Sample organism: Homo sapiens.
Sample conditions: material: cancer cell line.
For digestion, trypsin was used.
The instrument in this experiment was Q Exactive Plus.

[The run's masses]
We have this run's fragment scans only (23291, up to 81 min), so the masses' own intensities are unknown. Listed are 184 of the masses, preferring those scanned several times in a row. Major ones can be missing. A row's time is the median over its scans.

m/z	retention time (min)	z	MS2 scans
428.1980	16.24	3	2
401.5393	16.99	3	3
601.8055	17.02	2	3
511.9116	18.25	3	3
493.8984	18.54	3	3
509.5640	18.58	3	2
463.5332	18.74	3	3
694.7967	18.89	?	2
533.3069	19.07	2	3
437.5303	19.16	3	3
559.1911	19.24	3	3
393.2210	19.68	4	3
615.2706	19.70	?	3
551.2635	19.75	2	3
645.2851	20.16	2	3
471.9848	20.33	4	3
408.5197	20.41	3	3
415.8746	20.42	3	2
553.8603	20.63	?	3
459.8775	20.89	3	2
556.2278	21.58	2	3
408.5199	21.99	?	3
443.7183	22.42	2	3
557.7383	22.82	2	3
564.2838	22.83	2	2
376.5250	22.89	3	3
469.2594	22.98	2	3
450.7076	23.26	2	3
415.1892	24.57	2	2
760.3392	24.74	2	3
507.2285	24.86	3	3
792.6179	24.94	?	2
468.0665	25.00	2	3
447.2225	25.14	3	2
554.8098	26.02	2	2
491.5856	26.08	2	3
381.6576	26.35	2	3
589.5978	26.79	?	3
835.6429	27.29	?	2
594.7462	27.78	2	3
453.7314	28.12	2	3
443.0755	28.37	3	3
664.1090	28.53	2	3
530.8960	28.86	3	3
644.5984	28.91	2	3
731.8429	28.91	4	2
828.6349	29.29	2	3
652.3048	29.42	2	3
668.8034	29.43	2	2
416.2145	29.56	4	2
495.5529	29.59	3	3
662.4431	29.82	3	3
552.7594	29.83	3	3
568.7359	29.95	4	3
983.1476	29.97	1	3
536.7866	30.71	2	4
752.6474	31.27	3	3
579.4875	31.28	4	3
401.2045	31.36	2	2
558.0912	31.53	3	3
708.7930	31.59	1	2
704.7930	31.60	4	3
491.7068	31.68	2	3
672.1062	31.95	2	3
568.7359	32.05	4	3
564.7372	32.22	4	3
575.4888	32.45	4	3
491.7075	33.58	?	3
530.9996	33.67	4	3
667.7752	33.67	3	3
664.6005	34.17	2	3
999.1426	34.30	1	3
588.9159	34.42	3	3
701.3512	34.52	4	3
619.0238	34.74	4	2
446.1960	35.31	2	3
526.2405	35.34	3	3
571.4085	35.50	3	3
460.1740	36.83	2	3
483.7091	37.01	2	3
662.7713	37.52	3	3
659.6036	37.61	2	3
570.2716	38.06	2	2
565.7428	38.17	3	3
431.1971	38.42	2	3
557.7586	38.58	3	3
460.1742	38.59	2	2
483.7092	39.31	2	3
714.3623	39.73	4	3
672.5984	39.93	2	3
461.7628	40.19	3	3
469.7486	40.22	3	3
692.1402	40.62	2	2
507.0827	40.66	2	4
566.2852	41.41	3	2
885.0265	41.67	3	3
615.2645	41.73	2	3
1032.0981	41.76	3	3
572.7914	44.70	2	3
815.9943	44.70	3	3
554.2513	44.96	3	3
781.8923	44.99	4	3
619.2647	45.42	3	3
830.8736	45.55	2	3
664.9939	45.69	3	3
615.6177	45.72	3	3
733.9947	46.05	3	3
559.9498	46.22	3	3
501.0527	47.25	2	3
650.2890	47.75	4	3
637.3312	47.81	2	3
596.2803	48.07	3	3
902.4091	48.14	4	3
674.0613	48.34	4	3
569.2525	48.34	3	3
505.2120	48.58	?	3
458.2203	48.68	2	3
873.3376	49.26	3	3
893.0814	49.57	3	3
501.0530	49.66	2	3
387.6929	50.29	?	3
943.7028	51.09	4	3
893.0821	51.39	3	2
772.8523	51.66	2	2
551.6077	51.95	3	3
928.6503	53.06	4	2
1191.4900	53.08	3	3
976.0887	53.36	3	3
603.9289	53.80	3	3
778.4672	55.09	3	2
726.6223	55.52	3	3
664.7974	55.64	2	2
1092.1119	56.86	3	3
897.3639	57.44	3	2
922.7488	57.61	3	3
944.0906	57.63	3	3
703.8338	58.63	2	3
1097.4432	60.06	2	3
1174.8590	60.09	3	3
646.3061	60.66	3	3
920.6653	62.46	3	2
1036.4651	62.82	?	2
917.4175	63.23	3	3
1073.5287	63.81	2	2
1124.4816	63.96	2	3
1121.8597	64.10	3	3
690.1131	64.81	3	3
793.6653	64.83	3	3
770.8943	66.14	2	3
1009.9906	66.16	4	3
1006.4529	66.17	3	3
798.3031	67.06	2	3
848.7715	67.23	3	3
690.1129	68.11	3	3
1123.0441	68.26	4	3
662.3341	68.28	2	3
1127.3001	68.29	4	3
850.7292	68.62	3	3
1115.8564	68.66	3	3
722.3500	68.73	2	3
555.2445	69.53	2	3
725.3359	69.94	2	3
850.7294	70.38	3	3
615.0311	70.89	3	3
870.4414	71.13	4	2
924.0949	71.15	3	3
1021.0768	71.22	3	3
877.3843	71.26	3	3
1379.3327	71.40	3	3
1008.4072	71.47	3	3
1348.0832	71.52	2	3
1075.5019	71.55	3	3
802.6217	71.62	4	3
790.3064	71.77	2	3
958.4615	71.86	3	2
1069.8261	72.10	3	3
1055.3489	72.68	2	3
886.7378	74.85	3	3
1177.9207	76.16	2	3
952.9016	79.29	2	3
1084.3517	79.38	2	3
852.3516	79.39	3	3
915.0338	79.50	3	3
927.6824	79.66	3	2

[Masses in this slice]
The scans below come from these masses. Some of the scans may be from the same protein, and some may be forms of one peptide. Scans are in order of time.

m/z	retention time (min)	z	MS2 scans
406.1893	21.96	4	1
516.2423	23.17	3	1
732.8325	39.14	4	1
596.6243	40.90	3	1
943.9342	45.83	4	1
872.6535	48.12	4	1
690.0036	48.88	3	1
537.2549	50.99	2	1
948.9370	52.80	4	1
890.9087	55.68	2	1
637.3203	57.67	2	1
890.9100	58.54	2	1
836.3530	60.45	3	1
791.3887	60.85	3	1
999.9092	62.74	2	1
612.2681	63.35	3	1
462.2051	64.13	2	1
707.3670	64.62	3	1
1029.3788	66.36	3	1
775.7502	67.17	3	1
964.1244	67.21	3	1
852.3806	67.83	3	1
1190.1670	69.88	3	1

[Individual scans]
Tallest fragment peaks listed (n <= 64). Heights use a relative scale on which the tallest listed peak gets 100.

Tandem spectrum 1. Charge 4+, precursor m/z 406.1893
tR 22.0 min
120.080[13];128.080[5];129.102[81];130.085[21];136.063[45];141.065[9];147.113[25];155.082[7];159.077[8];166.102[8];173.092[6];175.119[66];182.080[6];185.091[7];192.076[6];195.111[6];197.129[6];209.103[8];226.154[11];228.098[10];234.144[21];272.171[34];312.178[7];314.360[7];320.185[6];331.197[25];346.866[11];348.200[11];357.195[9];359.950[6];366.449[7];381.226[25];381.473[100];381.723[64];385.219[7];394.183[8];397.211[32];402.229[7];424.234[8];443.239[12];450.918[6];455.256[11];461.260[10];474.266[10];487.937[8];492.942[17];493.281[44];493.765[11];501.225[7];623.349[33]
Assigned peaks:
* 147.113 = y1
* 234.144 = y2
* 331.197 = y3
* 166.102 = y3^2
* 402.229 = y4
* 226.154 = b2
* 129.102 = y1-H2O
* 130.085 = y1-NH3
* 120.080 = imm F
Possible sequences: {"KPS[+79.9663]DDKHFGQAPSK": "fairly high"}

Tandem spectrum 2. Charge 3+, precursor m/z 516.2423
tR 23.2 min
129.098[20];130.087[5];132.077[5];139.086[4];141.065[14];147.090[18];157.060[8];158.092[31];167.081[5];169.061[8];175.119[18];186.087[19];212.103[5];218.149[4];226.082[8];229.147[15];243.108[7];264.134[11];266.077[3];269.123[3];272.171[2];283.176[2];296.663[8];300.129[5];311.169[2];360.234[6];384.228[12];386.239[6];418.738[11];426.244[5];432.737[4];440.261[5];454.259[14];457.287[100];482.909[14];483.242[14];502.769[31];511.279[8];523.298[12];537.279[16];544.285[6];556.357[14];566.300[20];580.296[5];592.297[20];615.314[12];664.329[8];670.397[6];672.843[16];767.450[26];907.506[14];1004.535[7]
Assigned peaks:
* 175.119 = y1
* 360.234 = y3
* 457.287 = y4
* 229.147 = y4^2
* 556.357 = y5
* 670.397 = y6
* 767.450 = y7
* 384.228 = y7^2
* 186.087 = b2
* 300.129 = b3
* 440.261 = y4-NH3
* 418.738 = y8-H3PO4^2
* 907.506 = y9-H3PO4
* 454.259 = y9-H3PO4^2
* 511.279 = y10-H3PO4^2
* 169.061 = b2-NH3
* 158.092 = a2
* 212.103 = int(PN)
* 243.108 = int(NQ)
* 283.176 = int(PGK)
* 311.169 = int(PNV)
Possible sequences: {"NANQNAS[+79.9663]PNVPGKR": "high"}

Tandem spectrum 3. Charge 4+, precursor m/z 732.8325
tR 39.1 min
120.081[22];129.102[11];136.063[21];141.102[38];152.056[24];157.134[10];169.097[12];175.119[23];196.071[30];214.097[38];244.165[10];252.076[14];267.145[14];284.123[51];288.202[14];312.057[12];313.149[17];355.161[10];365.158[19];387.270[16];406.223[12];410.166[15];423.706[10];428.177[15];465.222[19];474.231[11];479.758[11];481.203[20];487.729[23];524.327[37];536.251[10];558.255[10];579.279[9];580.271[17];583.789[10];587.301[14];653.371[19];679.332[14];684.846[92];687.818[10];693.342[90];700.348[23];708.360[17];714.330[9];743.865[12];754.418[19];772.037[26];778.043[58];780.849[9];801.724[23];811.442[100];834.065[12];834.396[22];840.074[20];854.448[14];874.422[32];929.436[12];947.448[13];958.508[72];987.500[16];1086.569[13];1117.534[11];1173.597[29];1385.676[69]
Assigned peaks:
* 175.119 = y1
* 288.202 = y2
* 387.270 = y3
* 524.327 = y4
* 653.371 = y5
* 754.418 = y6
* 811.442 = y7
* 406.223 = y7^2
* 958.508 = y8
* 479.758 = y8^2
* 1086.569 = y9
* 1173.597 = y10
* 587.301 = y10^2
* 1385.676 = y12
* 693.342 = y12^2
* 743.865 = y13^2
* 778.043 = y20^3
* 801.724 = y21^3
* 312.057 = b3
* 313.149 = b4-H3PO4
* 428.177 = b5-H3PO4
* 141.102 = int(AP-CO)
* 169.097 = int(AP)
* 284.123 = int(DAP)
* 120.081 = imm F
Possible sequences: {"GS[+79.9663]SVDAPPRPC[+57.0215]HTTPDSQFGTEHVLR": "low", "GSS[+79.9663]VDAPPRPC[+57.0215]HTTPDSQFGTEHVLR": "low"}
Same sequence; the site is what is uncertain.

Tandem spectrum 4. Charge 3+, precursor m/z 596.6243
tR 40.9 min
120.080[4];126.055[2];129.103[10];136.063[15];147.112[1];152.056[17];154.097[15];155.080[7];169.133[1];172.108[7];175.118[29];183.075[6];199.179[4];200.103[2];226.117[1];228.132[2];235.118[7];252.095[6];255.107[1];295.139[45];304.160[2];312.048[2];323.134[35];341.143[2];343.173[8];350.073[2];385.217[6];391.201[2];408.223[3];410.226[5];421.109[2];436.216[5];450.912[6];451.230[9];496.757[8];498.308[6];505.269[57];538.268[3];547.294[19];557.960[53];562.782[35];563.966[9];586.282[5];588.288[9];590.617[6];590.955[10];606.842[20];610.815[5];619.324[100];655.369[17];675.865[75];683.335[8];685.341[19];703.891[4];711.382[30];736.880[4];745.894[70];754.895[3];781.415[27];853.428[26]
Assigned peaks:
* 175.118 = y1
* 304.160 = y2
* 451.230 = y3
* 226.117 = y3^2
* 588.288 = y4
* 685.341 = y5
* 343.173 = y5^2
* 853.428 = y7
* 505.269 = y8^2
* 562.782 = y9^2
* 619.324 = y10^2
* 675.865 = y11^2
* 711.382 = y12^2
* 200.103 = b2
* 496.757 = y8-NH3^2
* 610.815 = y10-NH3^2
* 745.894 = y13-H3PO4^2
* 781.415 = y14-H3PO4^2
* 183.075 = b2-NH3
* 350.073 = b3-NH3
* 421.109 = b4-NH3
* 172.108 = a2
* 563.966 = p-H3PO4^3
* 590.617 = p-H2O^3
* 235.118 = int(PH)
* 385.217 = int(IDR)
* 120.080 = imm F
* 590.955 = p-H2O^3 13C
Possible sequences: {"QAS[+79.9663]ALIDRPAPHFER": "high"}

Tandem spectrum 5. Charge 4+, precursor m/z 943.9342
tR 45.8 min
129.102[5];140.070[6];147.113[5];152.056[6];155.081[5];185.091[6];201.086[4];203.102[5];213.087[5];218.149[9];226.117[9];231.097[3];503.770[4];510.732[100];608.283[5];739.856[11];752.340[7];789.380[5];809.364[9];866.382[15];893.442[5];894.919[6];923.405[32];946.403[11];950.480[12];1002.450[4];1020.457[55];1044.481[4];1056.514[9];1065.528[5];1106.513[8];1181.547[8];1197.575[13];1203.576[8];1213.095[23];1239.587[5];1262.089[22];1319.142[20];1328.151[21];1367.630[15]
Assigned peaks:
* 147.113 = y1
* 218.149 = y2
* 608.283 = y6
* 752.340 = y8
* 809.364 = y9
* 866.382 = y10
* 923.405 = y11
* 1020.457 = y12
* 510.732 = y12^2
* 1044.481 = y30^3
* 1106.513 = y32^3
* 1181.547 = y34^3
* 231.097 = b2
* 129.102 = y1-H2O
* 1002.450 = y12-H2O
* 213.087 = b2-H2O
* 893.442 = b8-H2O
* 1065.528 = b19-H3PO4^2
* 1203.576 = b21-H2O^2
* 1239.587 = b22-NH3^2
* 1328.151 = b24-H3PO4^2
* 203.102 = a2
* 155.081 = int(PG)
* 201.086 = int(AE)
* 226.117 = int(PQ)
Possible sequences: {"ETPQGELRPEVVEDEVPRS[+79.9663]PVAEEPGGGGSSSSEAK": "low", "ET[+79.9663]PQGELRPEVVEDEVPRSPVAEEPGGGGSSSSEAK": "low"}
Same sequence; the site is what is uncertain.

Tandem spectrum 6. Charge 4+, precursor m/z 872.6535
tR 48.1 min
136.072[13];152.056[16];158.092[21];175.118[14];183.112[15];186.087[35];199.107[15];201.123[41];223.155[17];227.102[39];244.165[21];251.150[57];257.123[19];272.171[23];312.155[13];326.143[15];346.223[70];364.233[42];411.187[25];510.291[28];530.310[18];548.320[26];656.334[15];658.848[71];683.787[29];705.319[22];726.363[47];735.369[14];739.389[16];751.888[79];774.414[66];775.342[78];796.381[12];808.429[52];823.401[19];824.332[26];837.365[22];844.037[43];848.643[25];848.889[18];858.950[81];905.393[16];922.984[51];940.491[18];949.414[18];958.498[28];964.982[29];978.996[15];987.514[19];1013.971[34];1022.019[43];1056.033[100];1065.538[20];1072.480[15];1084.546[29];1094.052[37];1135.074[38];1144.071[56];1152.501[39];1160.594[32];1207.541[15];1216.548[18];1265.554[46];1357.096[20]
Assigned peaks:
* 510.291 = y4
* 949.414 = y17^2
* 1152.501 = y21^2
* 1265.554 = y23^2
* 844.037 = y23^3
* 905.393 = y25^3
* 251.150 = b2
* 364.233 = b3
* 548.320 = b5
* 774.414 = b7
* 958.498 = b9
* 346.223 = b3-H2O
* 530.310 = b5-H2O
* 940.491 = b9-H2O
* 223.155 = a2
* 411.187 = int(PSPE)
Possible sequences: {"HLLPSPEPSPEGSYVGQHSQGLGGHY[+79.9663]ADSYLK": "fairly high"}

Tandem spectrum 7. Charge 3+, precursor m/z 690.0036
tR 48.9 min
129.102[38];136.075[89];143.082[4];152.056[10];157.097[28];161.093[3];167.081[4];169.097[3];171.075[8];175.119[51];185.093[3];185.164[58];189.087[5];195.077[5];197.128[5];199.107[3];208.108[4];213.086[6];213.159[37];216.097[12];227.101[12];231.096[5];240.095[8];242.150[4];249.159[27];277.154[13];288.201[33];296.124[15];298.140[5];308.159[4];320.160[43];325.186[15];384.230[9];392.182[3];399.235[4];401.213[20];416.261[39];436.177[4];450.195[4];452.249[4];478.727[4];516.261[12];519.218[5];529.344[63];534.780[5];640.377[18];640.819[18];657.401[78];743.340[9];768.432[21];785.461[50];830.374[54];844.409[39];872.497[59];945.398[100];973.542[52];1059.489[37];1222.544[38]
Assigned peaks:
* 175.119 = y1
* 288.201 = y2
* 416.261 = y3
* 529.344 = y4
* 657.401 = y5
* 785.461 = y6
* 872.497 = y7
* 973.542 = y8
* 213.159 = b2
* 399.235 = y3-NH3
* 640.377 = y5-NH3
* 768.432 = y6-NH3
* 185.164 = a2
* 161.093 = int(TS-CO)
* 171.075 = int(TS-H2O)
* 189.087 = int(TS)
* 199.107 = int(PE-CO)
* 213.086 = int(TE-H2O)
* 216.097 = int(SQ)
* 227.101 = int(PE)
* 231.096 = int(TE)
* 242.150 = int(QL)
* 298.140 = int(PEA)
Possible sequences: {"VLTSS[+79.9663]PEATETSQQLQLR": "low", "VLTS[+79.9663]SPEATETSQQLQLR": "very low", "VLTSSPEAT[+79.9663]ETSQQLQLR": "very low", "VLT[+79.9663]SSPEATETSQQLQLR": "very low"}
Same sequence; the site is what is uncertain.

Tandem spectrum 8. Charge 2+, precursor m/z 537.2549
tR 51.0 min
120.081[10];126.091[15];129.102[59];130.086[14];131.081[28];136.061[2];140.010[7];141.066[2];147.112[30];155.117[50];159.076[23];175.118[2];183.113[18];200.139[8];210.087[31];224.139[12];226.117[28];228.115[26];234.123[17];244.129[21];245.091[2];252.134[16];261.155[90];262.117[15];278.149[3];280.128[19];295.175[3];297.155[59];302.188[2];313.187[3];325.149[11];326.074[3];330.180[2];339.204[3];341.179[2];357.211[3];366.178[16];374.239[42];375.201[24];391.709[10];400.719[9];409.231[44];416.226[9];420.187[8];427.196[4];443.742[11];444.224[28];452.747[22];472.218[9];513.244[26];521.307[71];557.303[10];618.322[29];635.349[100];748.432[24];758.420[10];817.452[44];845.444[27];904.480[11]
Assigned peaks:
* 147.112 = y1
* 261.155 = y2
* 374.239 = y3
* 521.307 = y4
* 635.349 = y5
* 748.432 = y6
* 159.076 = b2
* 326.074 = b3
* 129.102 = y1-H2O
* 130.086 = y1-NH3
* 244.129 = y2-NH3
* 357.211 = y3-NH3
* 618.322 = y5-NH3
* 817.452 = y7-H3PO4
* 409.231 = y7-H3PO4^2
* 904.480 = y8-H3PO4
* 452.747 = y8-H3PO4^2
* 141.066 = b2-H2O
* 341.179 = b4-H3PO4
* 131.081 = a2
* 234.123 = int(NF-CO)
* 262.117 = int(NF)
* 375.201 = int(LNF)
* 120.081 = imm F
Possible sequences: {"ASS[+79.9663]LNFLNK": "high"}

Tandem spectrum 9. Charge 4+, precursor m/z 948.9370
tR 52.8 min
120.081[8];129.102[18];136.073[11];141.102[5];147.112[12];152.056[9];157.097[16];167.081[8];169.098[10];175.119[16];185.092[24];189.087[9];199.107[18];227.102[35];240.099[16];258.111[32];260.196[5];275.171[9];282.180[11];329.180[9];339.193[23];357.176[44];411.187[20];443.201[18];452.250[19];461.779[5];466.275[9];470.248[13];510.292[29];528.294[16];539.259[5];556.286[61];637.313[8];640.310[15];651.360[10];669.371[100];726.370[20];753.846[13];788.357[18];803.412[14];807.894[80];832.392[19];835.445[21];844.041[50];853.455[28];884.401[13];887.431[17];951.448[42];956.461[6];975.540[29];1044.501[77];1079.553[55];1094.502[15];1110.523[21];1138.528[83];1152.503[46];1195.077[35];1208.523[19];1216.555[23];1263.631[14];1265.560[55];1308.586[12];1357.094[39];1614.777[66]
Relative to scan 6, the neutral mass is about 305.13 Da heavier. The peaks in common include that scan's y4, y21^2, y23^2 and y23^3. Moved by the same mass: scan 6's b2 to 556.286 (b5 here), b3 to 669.371 (b6 here), b5 to 853.455 (b8 here), b7 to 1079.553 (b10 here), b9 to 1263.631 (b12 here).
Assigned peaks:
* 147.112 = y1
* 260.196 = y2
* 510.292 = y4
* 1110.523 = y10
* 788.357 = y14^2
* 1152.503 = y21^2
* 1265.560 = y23^2
* 844.041 = y23^3
* 443.201 = b4
* 556.286 = b5
* 669.371 = b6
* 853.455 = b8
* 1079.553 = b10
* 1263.631 = b12
* 129.102 = y1-H2O
* 1614.777 = y15-H3PO4
* 807.894 = y15-H3PO4^2
* 1208.523 = y22-NH3^2
* 1216.555 = y23-H3PO4^2
* 1308.586 = y25-H3PO4^2
* 651.360 = b6-H2O
* 835.445 = b8-H2O
* 528.294 = a5
* 157.097 = int(VG)
* 167.081 = int(PS-H2O)
* 185.092 = int(PS)
* 199.107 = int(PE-CO)
* 227.102 = int(PE)
* 411.187 = int(PSPE)
* 120.081 = imm F
* 136.073 = imm Y
Possible sequences: {"SFAHLLPSPEPSPEGSYVGQHS[+79.9663]QGLGGHYADSYLK": "low", "SFAHLLPSPEPSPEGSY[+79.9663]VGQHSQGLGGHYADSYLK": "very low"}
Same sequence; the site is what is uncertain.

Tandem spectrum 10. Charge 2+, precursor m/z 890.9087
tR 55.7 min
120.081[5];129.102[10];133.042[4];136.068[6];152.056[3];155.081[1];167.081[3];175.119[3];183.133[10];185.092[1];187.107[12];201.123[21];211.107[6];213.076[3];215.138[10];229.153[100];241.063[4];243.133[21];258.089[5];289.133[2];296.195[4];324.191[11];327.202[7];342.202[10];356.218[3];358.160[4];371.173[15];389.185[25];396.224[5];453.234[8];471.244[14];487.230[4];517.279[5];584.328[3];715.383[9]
Assigned peaks:
* 229.153 = y2
* 389.185 = y3
* 517.279 = y4
* 715.383 = y6
* 342.202 = b3
* 471.244 = b4
* 584.328 = b5
* 371.173 = y3-H2O
* 211.107 = b2-H2O
* 324.191 = b3-H2O
* 453.234 = b4-H2O
* 201.123 = a2
* 215.138 = int(IE-CO)
* 243.133 = int(IE)
* 258.089 = int(C[+57.0215]P)
* 289.133 = int(KC[+57.0215])
* 327.202 = int(PTK)
* 356.218 = int(IEI)
* 358.160 = int(IED)
* 487.230 = int(PTKC[+57.0215])
* 133.042 = imm C(cam)
Possible sequences: {"EVIEIEDAS[+79.9663]PTKC[+57.0215]PI": "high"}

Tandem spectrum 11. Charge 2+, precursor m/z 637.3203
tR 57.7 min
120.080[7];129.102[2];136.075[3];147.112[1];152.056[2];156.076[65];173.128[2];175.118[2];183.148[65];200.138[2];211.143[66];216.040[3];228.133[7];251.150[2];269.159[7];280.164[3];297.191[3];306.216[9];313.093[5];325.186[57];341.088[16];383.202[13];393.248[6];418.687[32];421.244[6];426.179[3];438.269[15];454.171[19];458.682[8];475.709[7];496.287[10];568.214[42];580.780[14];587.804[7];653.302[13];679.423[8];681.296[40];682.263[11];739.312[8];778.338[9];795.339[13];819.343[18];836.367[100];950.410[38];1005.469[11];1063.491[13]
Assigned peaks:
* 156.076 = y1
* 269.159 = y2
* 383.202 = y3
* 496.287 = y4
* 739.312 = y5
* 836.367 = y6
* 418.687 = y6^2
* 950.410 = y7
* 475.709 = y7^2
* 1063.491 = y8
* 580.780 = y9^2
* 211.143 = b2
* 438.269 = b4
* 1005.469 = b8
* 251.150 = y2-H2O
* 819.343 = y6-NH3
* 306.216 = b3-H2O
* 421.244 = b4-NH3
* 183.148 = a2
* 200.138 = int(LN-CO)
* 228.133 = int(LN)
* 313.093 = int(PY[+79.9663]-CO)
* 325.186 = int(PLN)
* 341.088 = int(PY[+79.9663])
* 454.171 = int(PY[+79.9663]L)
* 568.214 = int(LNPY[+79.9663])
* 681.296 = int(PY[+79.9663]LNL)
* 136.075 = imm Y
* 216.040 = imm Y(ph)
Possible sequences: {"IPLNPY[+79.9663]LNLH": "high"}

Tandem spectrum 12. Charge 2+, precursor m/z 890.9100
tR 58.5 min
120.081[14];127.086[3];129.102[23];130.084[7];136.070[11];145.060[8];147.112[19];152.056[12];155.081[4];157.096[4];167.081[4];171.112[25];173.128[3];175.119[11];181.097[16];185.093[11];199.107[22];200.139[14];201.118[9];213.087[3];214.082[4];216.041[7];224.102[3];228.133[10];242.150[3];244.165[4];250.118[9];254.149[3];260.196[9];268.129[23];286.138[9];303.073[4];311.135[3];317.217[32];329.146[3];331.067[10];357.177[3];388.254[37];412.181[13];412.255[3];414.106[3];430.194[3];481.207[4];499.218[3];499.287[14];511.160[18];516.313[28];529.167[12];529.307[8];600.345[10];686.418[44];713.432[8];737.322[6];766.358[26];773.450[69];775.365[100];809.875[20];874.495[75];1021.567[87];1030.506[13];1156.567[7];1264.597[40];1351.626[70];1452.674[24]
Assigned peaks:
* 147.112 = y1
* 260.196 = y2
* 317.217 = y3
* 388.254 = y4
* 516.313 = y5
* 686.418 = y7
* 773.450 = y8
* 874.495 = y9
* 1021.567 = y10
* 1264.597 = y11
* 1351.626 = y12
* 1452.674 = y13
* 775.365 = y14^2
* 145.060 = b2
* 329.146 = b4
* 430.194 = b5
* 129.102 = y1-H2O
* 130.084 = y1-NH3
* 499.287 = y5-NH3
* 766.358 = y14-H2O^2
* 809.875 = y15-H2O^2
* 214.082 = b3-H2O
* 311.135 = b4-H2O
* 412.181 = b5-H2O
* 499.218 = b6-H2O
* 157.096 = int(SP-CO)
* 167.081 = int(SP-H2O)
* 171.112 = int(GL)
* 181.097 = int(PT-H2O)
* 185.093 = int(SP)
* 199.107 = int(PT)
* 242.150 = int(LQ)
* 268.129 = int(SPT-H2O)
* 286.138 = int(SPT)
* 303.073 = int(SY[+79.9663]-CO)
* 331.067 = int(SY[+79.9663])
* 529.167 = int(PTSY[+79.9663])
* 120.081 = imm F
* 216.041 = imm Y(ph)
Possible sequences: {"SGSPTSY[+79.9663]FTSGLQAGLK": "high"}

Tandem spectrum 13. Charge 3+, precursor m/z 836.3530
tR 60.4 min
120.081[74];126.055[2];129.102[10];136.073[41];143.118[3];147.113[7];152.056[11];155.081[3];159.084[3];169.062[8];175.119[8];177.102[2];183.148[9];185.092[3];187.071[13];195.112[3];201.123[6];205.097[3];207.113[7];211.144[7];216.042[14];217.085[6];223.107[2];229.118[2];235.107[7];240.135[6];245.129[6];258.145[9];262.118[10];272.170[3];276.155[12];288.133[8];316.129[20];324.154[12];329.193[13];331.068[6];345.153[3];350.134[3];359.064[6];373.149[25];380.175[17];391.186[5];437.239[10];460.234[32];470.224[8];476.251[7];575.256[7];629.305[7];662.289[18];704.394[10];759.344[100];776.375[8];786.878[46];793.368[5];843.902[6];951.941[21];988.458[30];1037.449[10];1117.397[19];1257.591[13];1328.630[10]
Assigned peaks:
* 175.119 = y1
* 272.170 = y2
* 329.193 = y3
* 460.234 = y4
* 575.256 = y5
* 288.133 = y5^2
* 662.289 = y6
* 759.344 = y7
* 380.175 = y7^2
* 1117.397 = y9
* 211.144 = b2
* 437.239 = b4
* 704.394 = b7
* 183.148 = a2
* 155.081 = int(PG)
* 185.092 = int(PS)
* 195.112 = int(PP)
* 201.123 = int(LS)
* 207.113 = int(SF-CO)
* 235.107 = int(SF)
* 240.135 = int(GLS-H2O)
* 258.145 = int(GLS)
* 324.154 = int(PPE)
* 331.068 = int(DY[+79.9663]-CO)
* 350.134 = int(SFD)
* 359.064 = int(DY[+79.9663])
* 470.224 = int(PGLSD)
* 120.081 = imm F
* 136.073 = imm Y
* 216.042 = imm Y(ph)
Possible sequences: {"LPPEPGLSDSYSFDY[+79.9663]PSDMGPR": "low", "LPPEPGLSDSYS[+79.9663]FDYPSDMGPR": "very low", "LPPEPGLSDSY[+79.9663]SFDYPSDMGPR": "very low", "LPPEPGLSDS[+79.9663]YSFDYPSDMGPR": "very low"}
Same sequence; the site is what is uncertain.

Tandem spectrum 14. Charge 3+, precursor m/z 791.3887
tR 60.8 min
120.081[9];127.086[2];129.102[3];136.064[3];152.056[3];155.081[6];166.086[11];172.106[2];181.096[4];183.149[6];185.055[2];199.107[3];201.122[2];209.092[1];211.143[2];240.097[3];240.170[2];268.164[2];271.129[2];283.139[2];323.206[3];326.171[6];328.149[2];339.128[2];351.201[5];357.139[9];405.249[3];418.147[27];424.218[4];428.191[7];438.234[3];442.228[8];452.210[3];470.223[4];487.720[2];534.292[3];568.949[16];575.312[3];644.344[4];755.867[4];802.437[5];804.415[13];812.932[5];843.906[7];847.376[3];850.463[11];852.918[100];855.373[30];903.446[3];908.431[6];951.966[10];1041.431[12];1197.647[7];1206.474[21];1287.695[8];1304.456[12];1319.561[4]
Assigned peaks:
* 418.147 = y2
* 855.373 = y6
* 428.191 = y6^2
* 1041.431 = y8
* 755.867 = y13^2
* 852.918 = y15^2
* 903.446 = y16^2
* 951.966 = y17^2
* 357.139 = b4
* 470.223 = b5
* 843.906 = y15-H2O^2
* 185.055 = b2-H2O
* 339.128 = b4-H2O
* 452.210 = b5-H2O
* 442.228 = a5
* 127.086 = int(GP-CO)
* 155.081 = int(GP)
* 181.096 = int(PT-H2O)
* 183.149 = int(PL-CO)
* 199.107 = int(PT)
* 201.122 = int(SL)
* 211.143 = int(PL)
* 268.164 = int(GPL)
* 323.206 = int(PPK)
* 351.201 = int(PPGV)
* 438.234 = int(PPKD)
Possible sequences: {"DSGPLPTPPGVSLLGEPPKDY[+79.9663]R": "fairly high"}

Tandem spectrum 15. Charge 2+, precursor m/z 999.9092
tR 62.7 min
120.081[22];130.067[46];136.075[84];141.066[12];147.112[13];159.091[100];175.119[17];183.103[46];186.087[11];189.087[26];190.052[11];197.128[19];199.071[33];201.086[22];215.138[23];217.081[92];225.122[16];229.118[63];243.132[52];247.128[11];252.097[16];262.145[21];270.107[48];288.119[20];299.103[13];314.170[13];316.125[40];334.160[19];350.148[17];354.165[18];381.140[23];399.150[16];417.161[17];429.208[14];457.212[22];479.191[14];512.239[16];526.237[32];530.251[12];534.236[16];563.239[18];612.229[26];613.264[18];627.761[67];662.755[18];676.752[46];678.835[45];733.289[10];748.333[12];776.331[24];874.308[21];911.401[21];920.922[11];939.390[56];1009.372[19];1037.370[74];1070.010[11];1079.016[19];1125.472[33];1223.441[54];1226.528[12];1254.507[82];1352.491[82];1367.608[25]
Assigned peaks:
* 247.128 = y2
* 334.160 = y3
* 534.236 = y5
* 186.087 = b2
* 457.212 = b4
* 874.308 = b7
* 1037.370 = b8
* 1223.441 = b9
* 612.229 = b9^2
* 1352.491 = b10
* 676.752 = b10^2
* 733.289 = b11^2
* 229.118 = y2-H2O
* 526.237 = b5-H3PO4
* 613.264 = b6-H3PO4
* 776.331 = b7-H3PO4
* 939.390 = b8-H3PO4
* 1125.472 = b9-H3PO4
* 563.239 = b9-H3PO4^2
* 1254.507 = b10-H3PO4
* 627.761 = b10-H3PO4^2
* 1367.608 = b11-H3PO4
* 1009.372 = a8
* 189.087 = int(SE-CO)
* 199.071 = int(SE-H2O)
* 201.086 = int(EA)
* 215.138 = int(EI-CO)
* 217.081 = int(SE)
* 225.122 = int(EI-H2O)
* 243.132 = int(EI)
* 270.107 = int(EAS-H2O)
* 288.119 = int(EAS)
* 314.170 = int(IEA)
* 350.148 = int(YW)
* 417.161 = int(EASE)
* 479.191 = int(YWE)
* 136.075 = imm Y
* 159.091 = imm W
Possible sequences: {"GQRDS[+79.9663]SYYWEIEASEV": "medium", "GQRDSS[+79.9663]YYWEIEASEV": "very low"}
Same sequence; the site is what is uncertain.

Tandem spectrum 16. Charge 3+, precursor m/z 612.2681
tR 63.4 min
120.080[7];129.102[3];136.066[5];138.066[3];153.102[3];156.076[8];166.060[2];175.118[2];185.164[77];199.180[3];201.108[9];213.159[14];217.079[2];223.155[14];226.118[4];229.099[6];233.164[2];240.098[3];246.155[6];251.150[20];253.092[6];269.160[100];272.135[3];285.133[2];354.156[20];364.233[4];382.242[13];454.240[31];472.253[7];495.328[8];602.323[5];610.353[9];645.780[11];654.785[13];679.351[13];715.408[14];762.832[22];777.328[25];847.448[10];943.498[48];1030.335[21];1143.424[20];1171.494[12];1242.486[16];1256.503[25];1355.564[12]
Assigned peaks:
* 269.160 = y2
* 382.242 = y3
* 495.328 = y4
* 610.353 = y5
* 213.159 = b2
* 251.150 = y2-H2O
* 364.233 = y3-H2O
* 645.780 = y11-H3PO4^2
* 762.832 = y13-H3PO4^2
* 1242.486 = b11-H3PO4
* 1355.564 = b12-H3PO4
* 185.164 = a2
* 253.092 = int(HD)
* 285.133 = int(FH)
* 120.080 = imm F
Possible sequences: {"LVSFHDDS[+79.9663]DEDLLHI": "low", "LVS[+79.9663]FHDDSDEDLLHI": "low"}
Same sequence; the site is what is uncertain.

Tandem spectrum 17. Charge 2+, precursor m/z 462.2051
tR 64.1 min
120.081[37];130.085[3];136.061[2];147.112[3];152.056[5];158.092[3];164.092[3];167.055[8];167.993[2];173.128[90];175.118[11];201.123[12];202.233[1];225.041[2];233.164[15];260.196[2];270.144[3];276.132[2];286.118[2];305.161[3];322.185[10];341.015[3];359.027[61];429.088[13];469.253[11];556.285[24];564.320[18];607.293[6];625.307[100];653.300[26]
Assigned peaks:
* 175.118 = y1
* 322.185 = y2
* 469.253 = y3
* 556.285 = y4
* 201.123 = b2
* 158.092 = y1-NH3
* 305.161 = y2-NH3
* 625.307 = y5-H3PO4
* 270.144 = b3-H3PO4
* 173.128 = a2
* 120.081 = imm F
Possible sequences: {"SLS[+79.9663]SFFR": "high"}

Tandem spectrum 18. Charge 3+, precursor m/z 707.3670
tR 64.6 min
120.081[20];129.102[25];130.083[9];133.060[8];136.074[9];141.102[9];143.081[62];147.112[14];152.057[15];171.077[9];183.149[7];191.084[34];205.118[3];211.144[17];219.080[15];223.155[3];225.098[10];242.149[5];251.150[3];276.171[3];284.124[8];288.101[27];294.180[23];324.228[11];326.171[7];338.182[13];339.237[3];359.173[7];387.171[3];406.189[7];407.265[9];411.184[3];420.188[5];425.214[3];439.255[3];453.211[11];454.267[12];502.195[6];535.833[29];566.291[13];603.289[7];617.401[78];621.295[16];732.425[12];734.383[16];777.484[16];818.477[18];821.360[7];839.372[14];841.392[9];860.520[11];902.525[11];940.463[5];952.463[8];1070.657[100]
Assigned peaks:
* 147.112 = y1
* 294.180 = y2
* 407.265 = y3
* 617.401 = y5
* 732.425 = y6
* 860.520 = y7
* 1070.657 = y9
* 535.833 = y9^2
* 818.477 = y14^2
* 219.080 = b2
* 129.102 = y1-H2O
* 276.171 = y2-H2O
* 902.525 = y16-H3PO4^2
* 288.101 = b3-H3PO4
* 387.171 = b4-H3PO4
* 502.195 = b5-H3PO4
* 839.372 = b8-H3PO4
* 420.188 = b8-H3PO4^2
* 191.084 = a2
* 183.149 = int(IP-CO)
* 211.144 = int(IP)
* 223.155 = int(HI-CO)
* 225.098 = int(SH)
* 251.150 = int(HI)
* 324.228 = int(IPL)
* 326.171 = int(DPL)
* 338.182 = int(LSH)
* 339.237 = int(PLK)
* 439.255 = int(DPLL)
* 453.211 = int(DLSH)
* 454.267 = int(PLKD)
* 120.081 = imm F
Possible sequences: {"SMS[+79.9663]VDLSHIPLKDPLLFK": "fairly high"}

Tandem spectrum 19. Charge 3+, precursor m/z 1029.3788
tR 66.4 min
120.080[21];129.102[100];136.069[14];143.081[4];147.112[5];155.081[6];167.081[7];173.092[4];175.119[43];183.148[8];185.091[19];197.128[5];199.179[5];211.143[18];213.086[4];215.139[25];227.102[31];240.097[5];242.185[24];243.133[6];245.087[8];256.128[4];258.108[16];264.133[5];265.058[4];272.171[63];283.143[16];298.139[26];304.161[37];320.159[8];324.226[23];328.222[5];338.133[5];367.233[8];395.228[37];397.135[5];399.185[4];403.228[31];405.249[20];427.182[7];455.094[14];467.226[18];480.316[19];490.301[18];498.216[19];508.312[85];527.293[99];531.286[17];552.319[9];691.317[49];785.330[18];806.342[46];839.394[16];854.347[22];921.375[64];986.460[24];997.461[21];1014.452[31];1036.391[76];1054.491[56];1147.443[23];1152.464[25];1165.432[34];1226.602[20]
Assigned peaks:
* 175.119 = y1
* 304.161 = y2
* 403.228 = y3
* 531.286 = y4
* 691.317 = y5
* 806.342 = y6
* 921.375 = y7
* 1036.391 = y8
* 1165.432 = y9
* 242.185 = b2
* 405.249 = b3
* 552.319 = b4
* 986.460 = b8
* 120.080 = imm F
Possible sequences: {"IKYFGFDDLS[+79.9663]ES[+79.9663]EDDEDDDC[+57.0215]QVER": "high"}

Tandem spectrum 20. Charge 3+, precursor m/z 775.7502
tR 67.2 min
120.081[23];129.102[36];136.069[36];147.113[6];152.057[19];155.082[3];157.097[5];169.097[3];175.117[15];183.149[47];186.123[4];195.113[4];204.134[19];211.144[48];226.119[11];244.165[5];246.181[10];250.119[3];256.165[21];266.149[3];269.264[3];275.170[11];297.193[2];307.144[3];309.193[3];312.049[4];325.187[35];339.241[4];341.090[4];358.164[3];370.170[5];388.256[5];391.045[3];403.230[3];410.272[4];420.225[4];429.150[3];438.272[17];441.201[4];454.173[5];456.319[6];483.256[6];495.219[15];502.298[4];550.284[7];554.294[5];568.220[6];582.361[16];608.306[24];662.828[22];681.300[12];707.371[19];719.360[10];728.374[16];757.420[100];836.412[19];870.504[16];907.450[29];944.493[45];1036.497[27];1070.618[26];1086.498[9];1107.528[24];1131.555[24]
Relative to scan 11, this peptide measures about 1051.60 Da heavier. Recurring here: scan 11's b2 and b4. Shifted by that mass, divided by the ion's charge: scan 11's y6^2 to 944.493 (y17^2 here).
Assigned peaks:
* 147.113 = y1
* 204.134 = y2
* 275.170 = y3
* 388.256 = y4
* 502.298 = y5
* 757.420 = y8
* 870.504 = y9
* 1070.618 = y11
* 944.493 = y17^2
* 211.144 = b2
* 438.272 = b4
* 728.374 = b12^2
* 129.102 = y1-H2O
* 186.123 = y2-H2O
* 662.828 = b11-H2O^2
* 719.360 = b12-H2O^2
* 183.149 = a2
* 169.097 = int(PA)
* 325.187 = int(PLN)
* 341.090 = int(PY[+79.9663])
* 370.170 = int(PASN)
* 454.173 = int(PY[+79.9663]L)
* 483.256 = int(PASNL)
* 554.294 = int(PASNLA)
* 568.220 = int(LNPY[+79.9663])
* 681.300 = int(PY[+79.9663]LNL)
Possible sequences: {"IPLNPY[+79.9663]LNLHSLLPASNLAGK": "fairly high"}

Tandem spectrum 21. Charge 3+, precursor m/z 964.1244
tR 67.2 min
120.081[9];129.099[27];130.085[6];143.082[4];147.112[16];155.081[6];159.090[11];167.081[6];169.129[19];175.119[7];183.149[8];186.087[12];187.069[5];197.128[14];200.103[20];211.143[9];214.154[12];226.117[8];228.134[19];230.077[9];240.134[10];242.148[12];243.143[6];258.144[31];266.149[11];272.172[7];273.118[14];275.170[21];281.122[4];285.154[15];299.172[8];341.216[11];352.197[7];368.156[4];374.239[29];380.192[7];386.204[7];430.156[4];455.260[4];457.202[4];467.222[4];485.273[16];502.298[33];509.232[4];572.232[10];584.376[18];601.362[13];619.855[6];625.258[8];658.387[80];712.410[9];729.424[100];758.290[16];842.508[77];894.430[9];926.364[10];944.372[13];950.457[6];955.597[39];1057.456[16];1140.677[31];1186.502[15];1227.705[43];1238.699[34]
Assigned peaks:
* 147.112 = y1
* 275.170 = y2
* 374.239 = y3
* 502.298 = y4
* 601.362 = y5
* 658.387 = y6
* 729.424 = y7
* 842.508 = y8
* 955.597 = y9
* 1140.677 = y11
* 1227.705 = y12
* 712.410 = y14^2
* 143.082 = b2
* 200.103 = b3
* 457.202 = b6
* 572.232 = b7
* 758.290 = b9
* 944.372 = b10
* 1057.456 = b11
* 1186.502 = b12
* 130.085 = y1-NH3
* 258.144 = y2-NH3
* 485.273 = y4-NH3
* 243.143 = y4-NH3^2
* 625.258 = b8-H2O
* 926.364 = b10-H2O
* 186.087 = int(GQ)
* 187.069 = int(GE)
* 197.128 = int(PV)
* 214.154 = int(QL-CO)
* 228.134 = int(VQ)
* 242.148 = int(QL)
* 273.118 = int(SGQ)
* 285.154 = int(GVQ)
* 299.172 = int(GQL)
* 341.216 = int(LAGV)
* 386.204 = int(SGQL)
* 455.260 = int(VQVQ)
* 159.090 = imm W
Possible sequences: {"AAGAGEDADWLEGGS[+79.9663]PVSGQLLAGVQVQK": "high"}

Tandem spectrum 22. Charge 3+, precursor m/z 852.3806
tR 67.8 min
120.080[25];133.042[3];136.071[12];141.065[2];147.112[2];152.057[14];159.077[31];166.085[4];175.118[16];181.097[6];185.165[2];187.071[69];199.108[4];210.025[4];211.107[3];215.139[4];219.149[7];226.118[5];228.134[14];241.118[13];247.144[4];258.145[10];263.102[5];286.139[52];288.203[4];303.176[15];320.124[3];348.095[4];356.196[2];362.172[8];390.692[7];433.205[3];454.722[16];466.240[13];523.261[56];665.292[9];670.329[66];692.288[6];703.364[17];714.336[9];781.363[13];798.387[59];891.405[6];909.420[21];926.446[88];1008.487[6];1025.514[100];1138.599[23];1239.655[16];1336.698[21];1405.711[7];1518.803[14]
Assigned peaks:
* 175.118 = y1
* 303.176 = y2
* 466.240 = y3
* 523.261 = y4
* 670.329 = y5
* 798.387 = y6
* 926.446 = y7
* 1025.514 = y8
* 1138.599 = y9
* 1239.655 = y10
* 1336.698 = y11
* 187.071 = b2
* 286.139 = b3
* 433.205 = b4
* 692.288 = b7
* 781.363 = y6-NH3
* 909.420 = y7-NH3
* 1008.487 = y8-NH3
* 1405.711 = y12-H3PO4
* 703.364 = y12-H3PO4^2
* 1518.803 = y13-H3PO4
* 159.077 = a2
* 258.145 = a3
* 181.097 = int(PT-H2O)
* 199.108 = int(PT)
* 215.139 = int(TI)
* 219.149 = int(VF-CO)
* 228.134 = int(VQ)
* 247.144 = int(VF)
* 263.102 = int(FD)
* 320.124 = int(FDG)
* 362.172 = int(VFD)
* 120.080 = imm F
* 133.042 = imm C(cam)
Possible sequences: {"DAVFDGSSC[+57.0215]IS[+79.9663]PTIVQQFGYQR": "high"}

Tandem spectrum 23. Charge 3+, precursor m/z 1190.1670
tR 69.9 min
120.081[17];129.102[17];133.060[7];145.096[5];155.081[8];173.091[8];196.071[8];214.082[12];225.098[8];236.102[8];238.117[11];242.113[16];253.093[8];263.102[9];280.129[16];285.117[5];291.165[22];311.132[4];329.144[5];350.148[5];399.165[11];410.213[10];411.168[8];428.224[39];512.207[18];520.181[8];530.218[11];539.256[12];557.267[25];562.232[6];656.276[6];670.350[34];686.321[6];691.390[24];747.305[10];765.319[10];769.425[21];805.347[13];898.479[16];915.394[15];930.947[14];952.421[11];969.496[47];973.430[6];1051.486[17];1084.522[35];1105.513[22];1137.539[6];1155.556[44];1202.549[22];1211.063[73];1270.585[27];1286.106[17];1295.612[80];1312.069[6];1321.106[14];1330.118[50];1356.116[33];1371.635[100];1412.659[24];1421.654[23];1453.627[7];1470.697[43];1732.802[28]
Assigned peaks:
* 291.165 = y3
* 428.224 = y4
* 557.267 = y5
* 670.350 = y6
* 769.425 = y7
* 969.496 = y9
* 1084.522 = y10
* 1155.556 = y11
* 1270.585 = y12
* 1371.635 = y13
* 686.321 = y13^2
* 1470.697 = y14
* 1732.802 = y16
* 930.947 = y17^2
* 1105.513 = y19^2
* 1295.612 = y23^2
* 173.091 = b2
* 129.102 = y1-H2O
* 410.213 = y4-H2O
* 539.256 = y5-H2O
* 1137.539 = y11-H2O
* 1202.549 = y21-H2O^2
* 1330.118 = y24-H3PO4^2
* 155.081 = b2-H2O
* 242.113 = b3-H2O
* 329.144 = b4-H2O
* 530.218 = b6-H3PO4
* 145.096 = a2
* 225.098 = int(HS)
* 263.102 = int(DF)
* 350.148 = int(WY)
* 399.165 = int(PDW)
* 520.181 = int(PSS[+79.9663]PA)
* 805.347 = int(PDWYKD)
* 120.081 = imm F
Possible sequences: {"ATSSS[+79.9663]NPSS[+79.9663]PAPDWYKDFVTDADAEVLEHSGK": "very low", "ATS[+79.9663]SSNPSS[+79.9663]PAPDWYKDFVTDADAEVLEHSGK": "very low", "ATSSSNPS[+79.9663]S[+79.9663]PAPDWYKDFVTDADAEVLEHSGK": "very low", "ATSS[+79.9663]SNPSS[+79.9663]PAPDWYKDFVTDADAEVLEHSGK": "very low"}
Same sequence; the site is what is uncertain.

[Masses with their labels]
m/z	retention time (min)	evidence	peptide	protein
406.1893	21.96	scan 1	KPS[+79.9663]DDKHFGQAPSK	RPRD2
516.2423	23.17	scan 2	NANQNAS[+79.9663]PNVPGKR	MGA
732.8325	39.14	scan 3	GS[+79.9663]SVDAPPRPC[+57.0215]HTTPDSQFGTEHVLR (site uncertain)	ESYT1
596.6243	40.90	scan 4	QAS[+79.9663]ALIDRPAPHFER	EPB41
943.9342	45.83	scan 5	ETPQGELRPEVVEDEVPRS[+79.9663]PVAEEPGGGGSSSSEAK (site uncertain)	SH3BP5L
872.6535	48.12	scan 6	HLLPSPEPSPEGSYVGQHSQGLGGHY[+79.9663]ADSYLK	RAVER1
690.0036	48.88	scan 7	VLTSS[+79.9663]PEATETSQQLQLR (site uncertain)	NFATC2IP
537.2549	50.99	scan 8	ASS[+79.9663]LNFLNK	KLC2
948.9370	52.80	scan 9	SFAHLLPSPEPSPEGSYVGQHS[+79.9663]QGLGGHYADSYLK (site uncertain)	RAVER1
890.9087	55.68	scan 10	EVIEIEDAS[+79.9663]PTKC[+57.0215]PI	ATRX
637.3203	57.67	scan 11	IPLNPY[+79.9663]LNLH	RAVER1
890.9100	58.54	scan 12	SGSPTSY[+79.9663]FTSGLQAGLK	RAVER1 (or a close relative)
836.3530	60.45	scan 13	LPPEPGLSDSYSFDY[+79.9663]PSDMGPR (site uncertain)	RAVER1
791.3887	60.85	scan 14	DSGPLPTPPGVSLLGEPPKDY[+79.9663]R	RAVER1
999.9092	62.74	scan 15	GQRDS[+79.9663]SYYWEIEASEV (site uncertain)	RAF1
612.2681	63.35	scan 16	LVSFHDDS[+79.9663]DEDLLHI (site uncertain)	IGF2R
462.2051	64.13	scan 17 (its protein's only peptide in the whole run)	SLS[+79.9663]SFFR	VIPAS39 (rests on one peptide)
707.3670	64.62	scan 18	SMS[+79.9663]VDLSHIPLKDPLLFK	BLTP3B
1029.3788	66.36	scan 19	IKYFGFDDLS[+79.9663]ES[+79.9663]EDDEDDDC[+57.0215]QVER	WAPL
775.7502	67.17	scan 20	IPLNPY[+79.9663]LNLHSLLPASNLAGK	RAVER1
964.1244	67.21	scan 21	AAGAGEDADWLEGGS[+79.9663]PVSGQLLAGVQVQK	SLX4
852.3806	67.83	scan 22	DAVFDGSSC[+57.0215]IS[+79.9663]PTIVQQFGYQR	RAF1
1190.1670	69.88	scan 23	ATSSS[+79.9663]NPSS[+79.9663]PAPDWYKDFVTDADAEVLEHSGK (site uncertain)	ATRX

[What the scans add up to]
- Scans 6, 9, 11, 12, 13, 14 and 20: 7 peptides of Isoform 2 of Ribonucleoprotein PTB-binding 1 (RAVER1, Q8IY67-2). These scans cover residues 482-524, 574-595, 641-657 and 700-734 of its 739 residues. 1 of the peptides could also come from a close relative.
- Scans 10 and 23: 2 peptides of Transcriptional regulator ATRX (ATRX, P46100). These scans cover residues 1519-1533 and 1988-2019 of its 2492 residues.
- Scans 15 and 22: 2 peptides of RAF proto-oncogene serine/threonine-protein kinase (RAF1, P04049). These scans cover residues 19-40 and 334-349 of its 648 residues.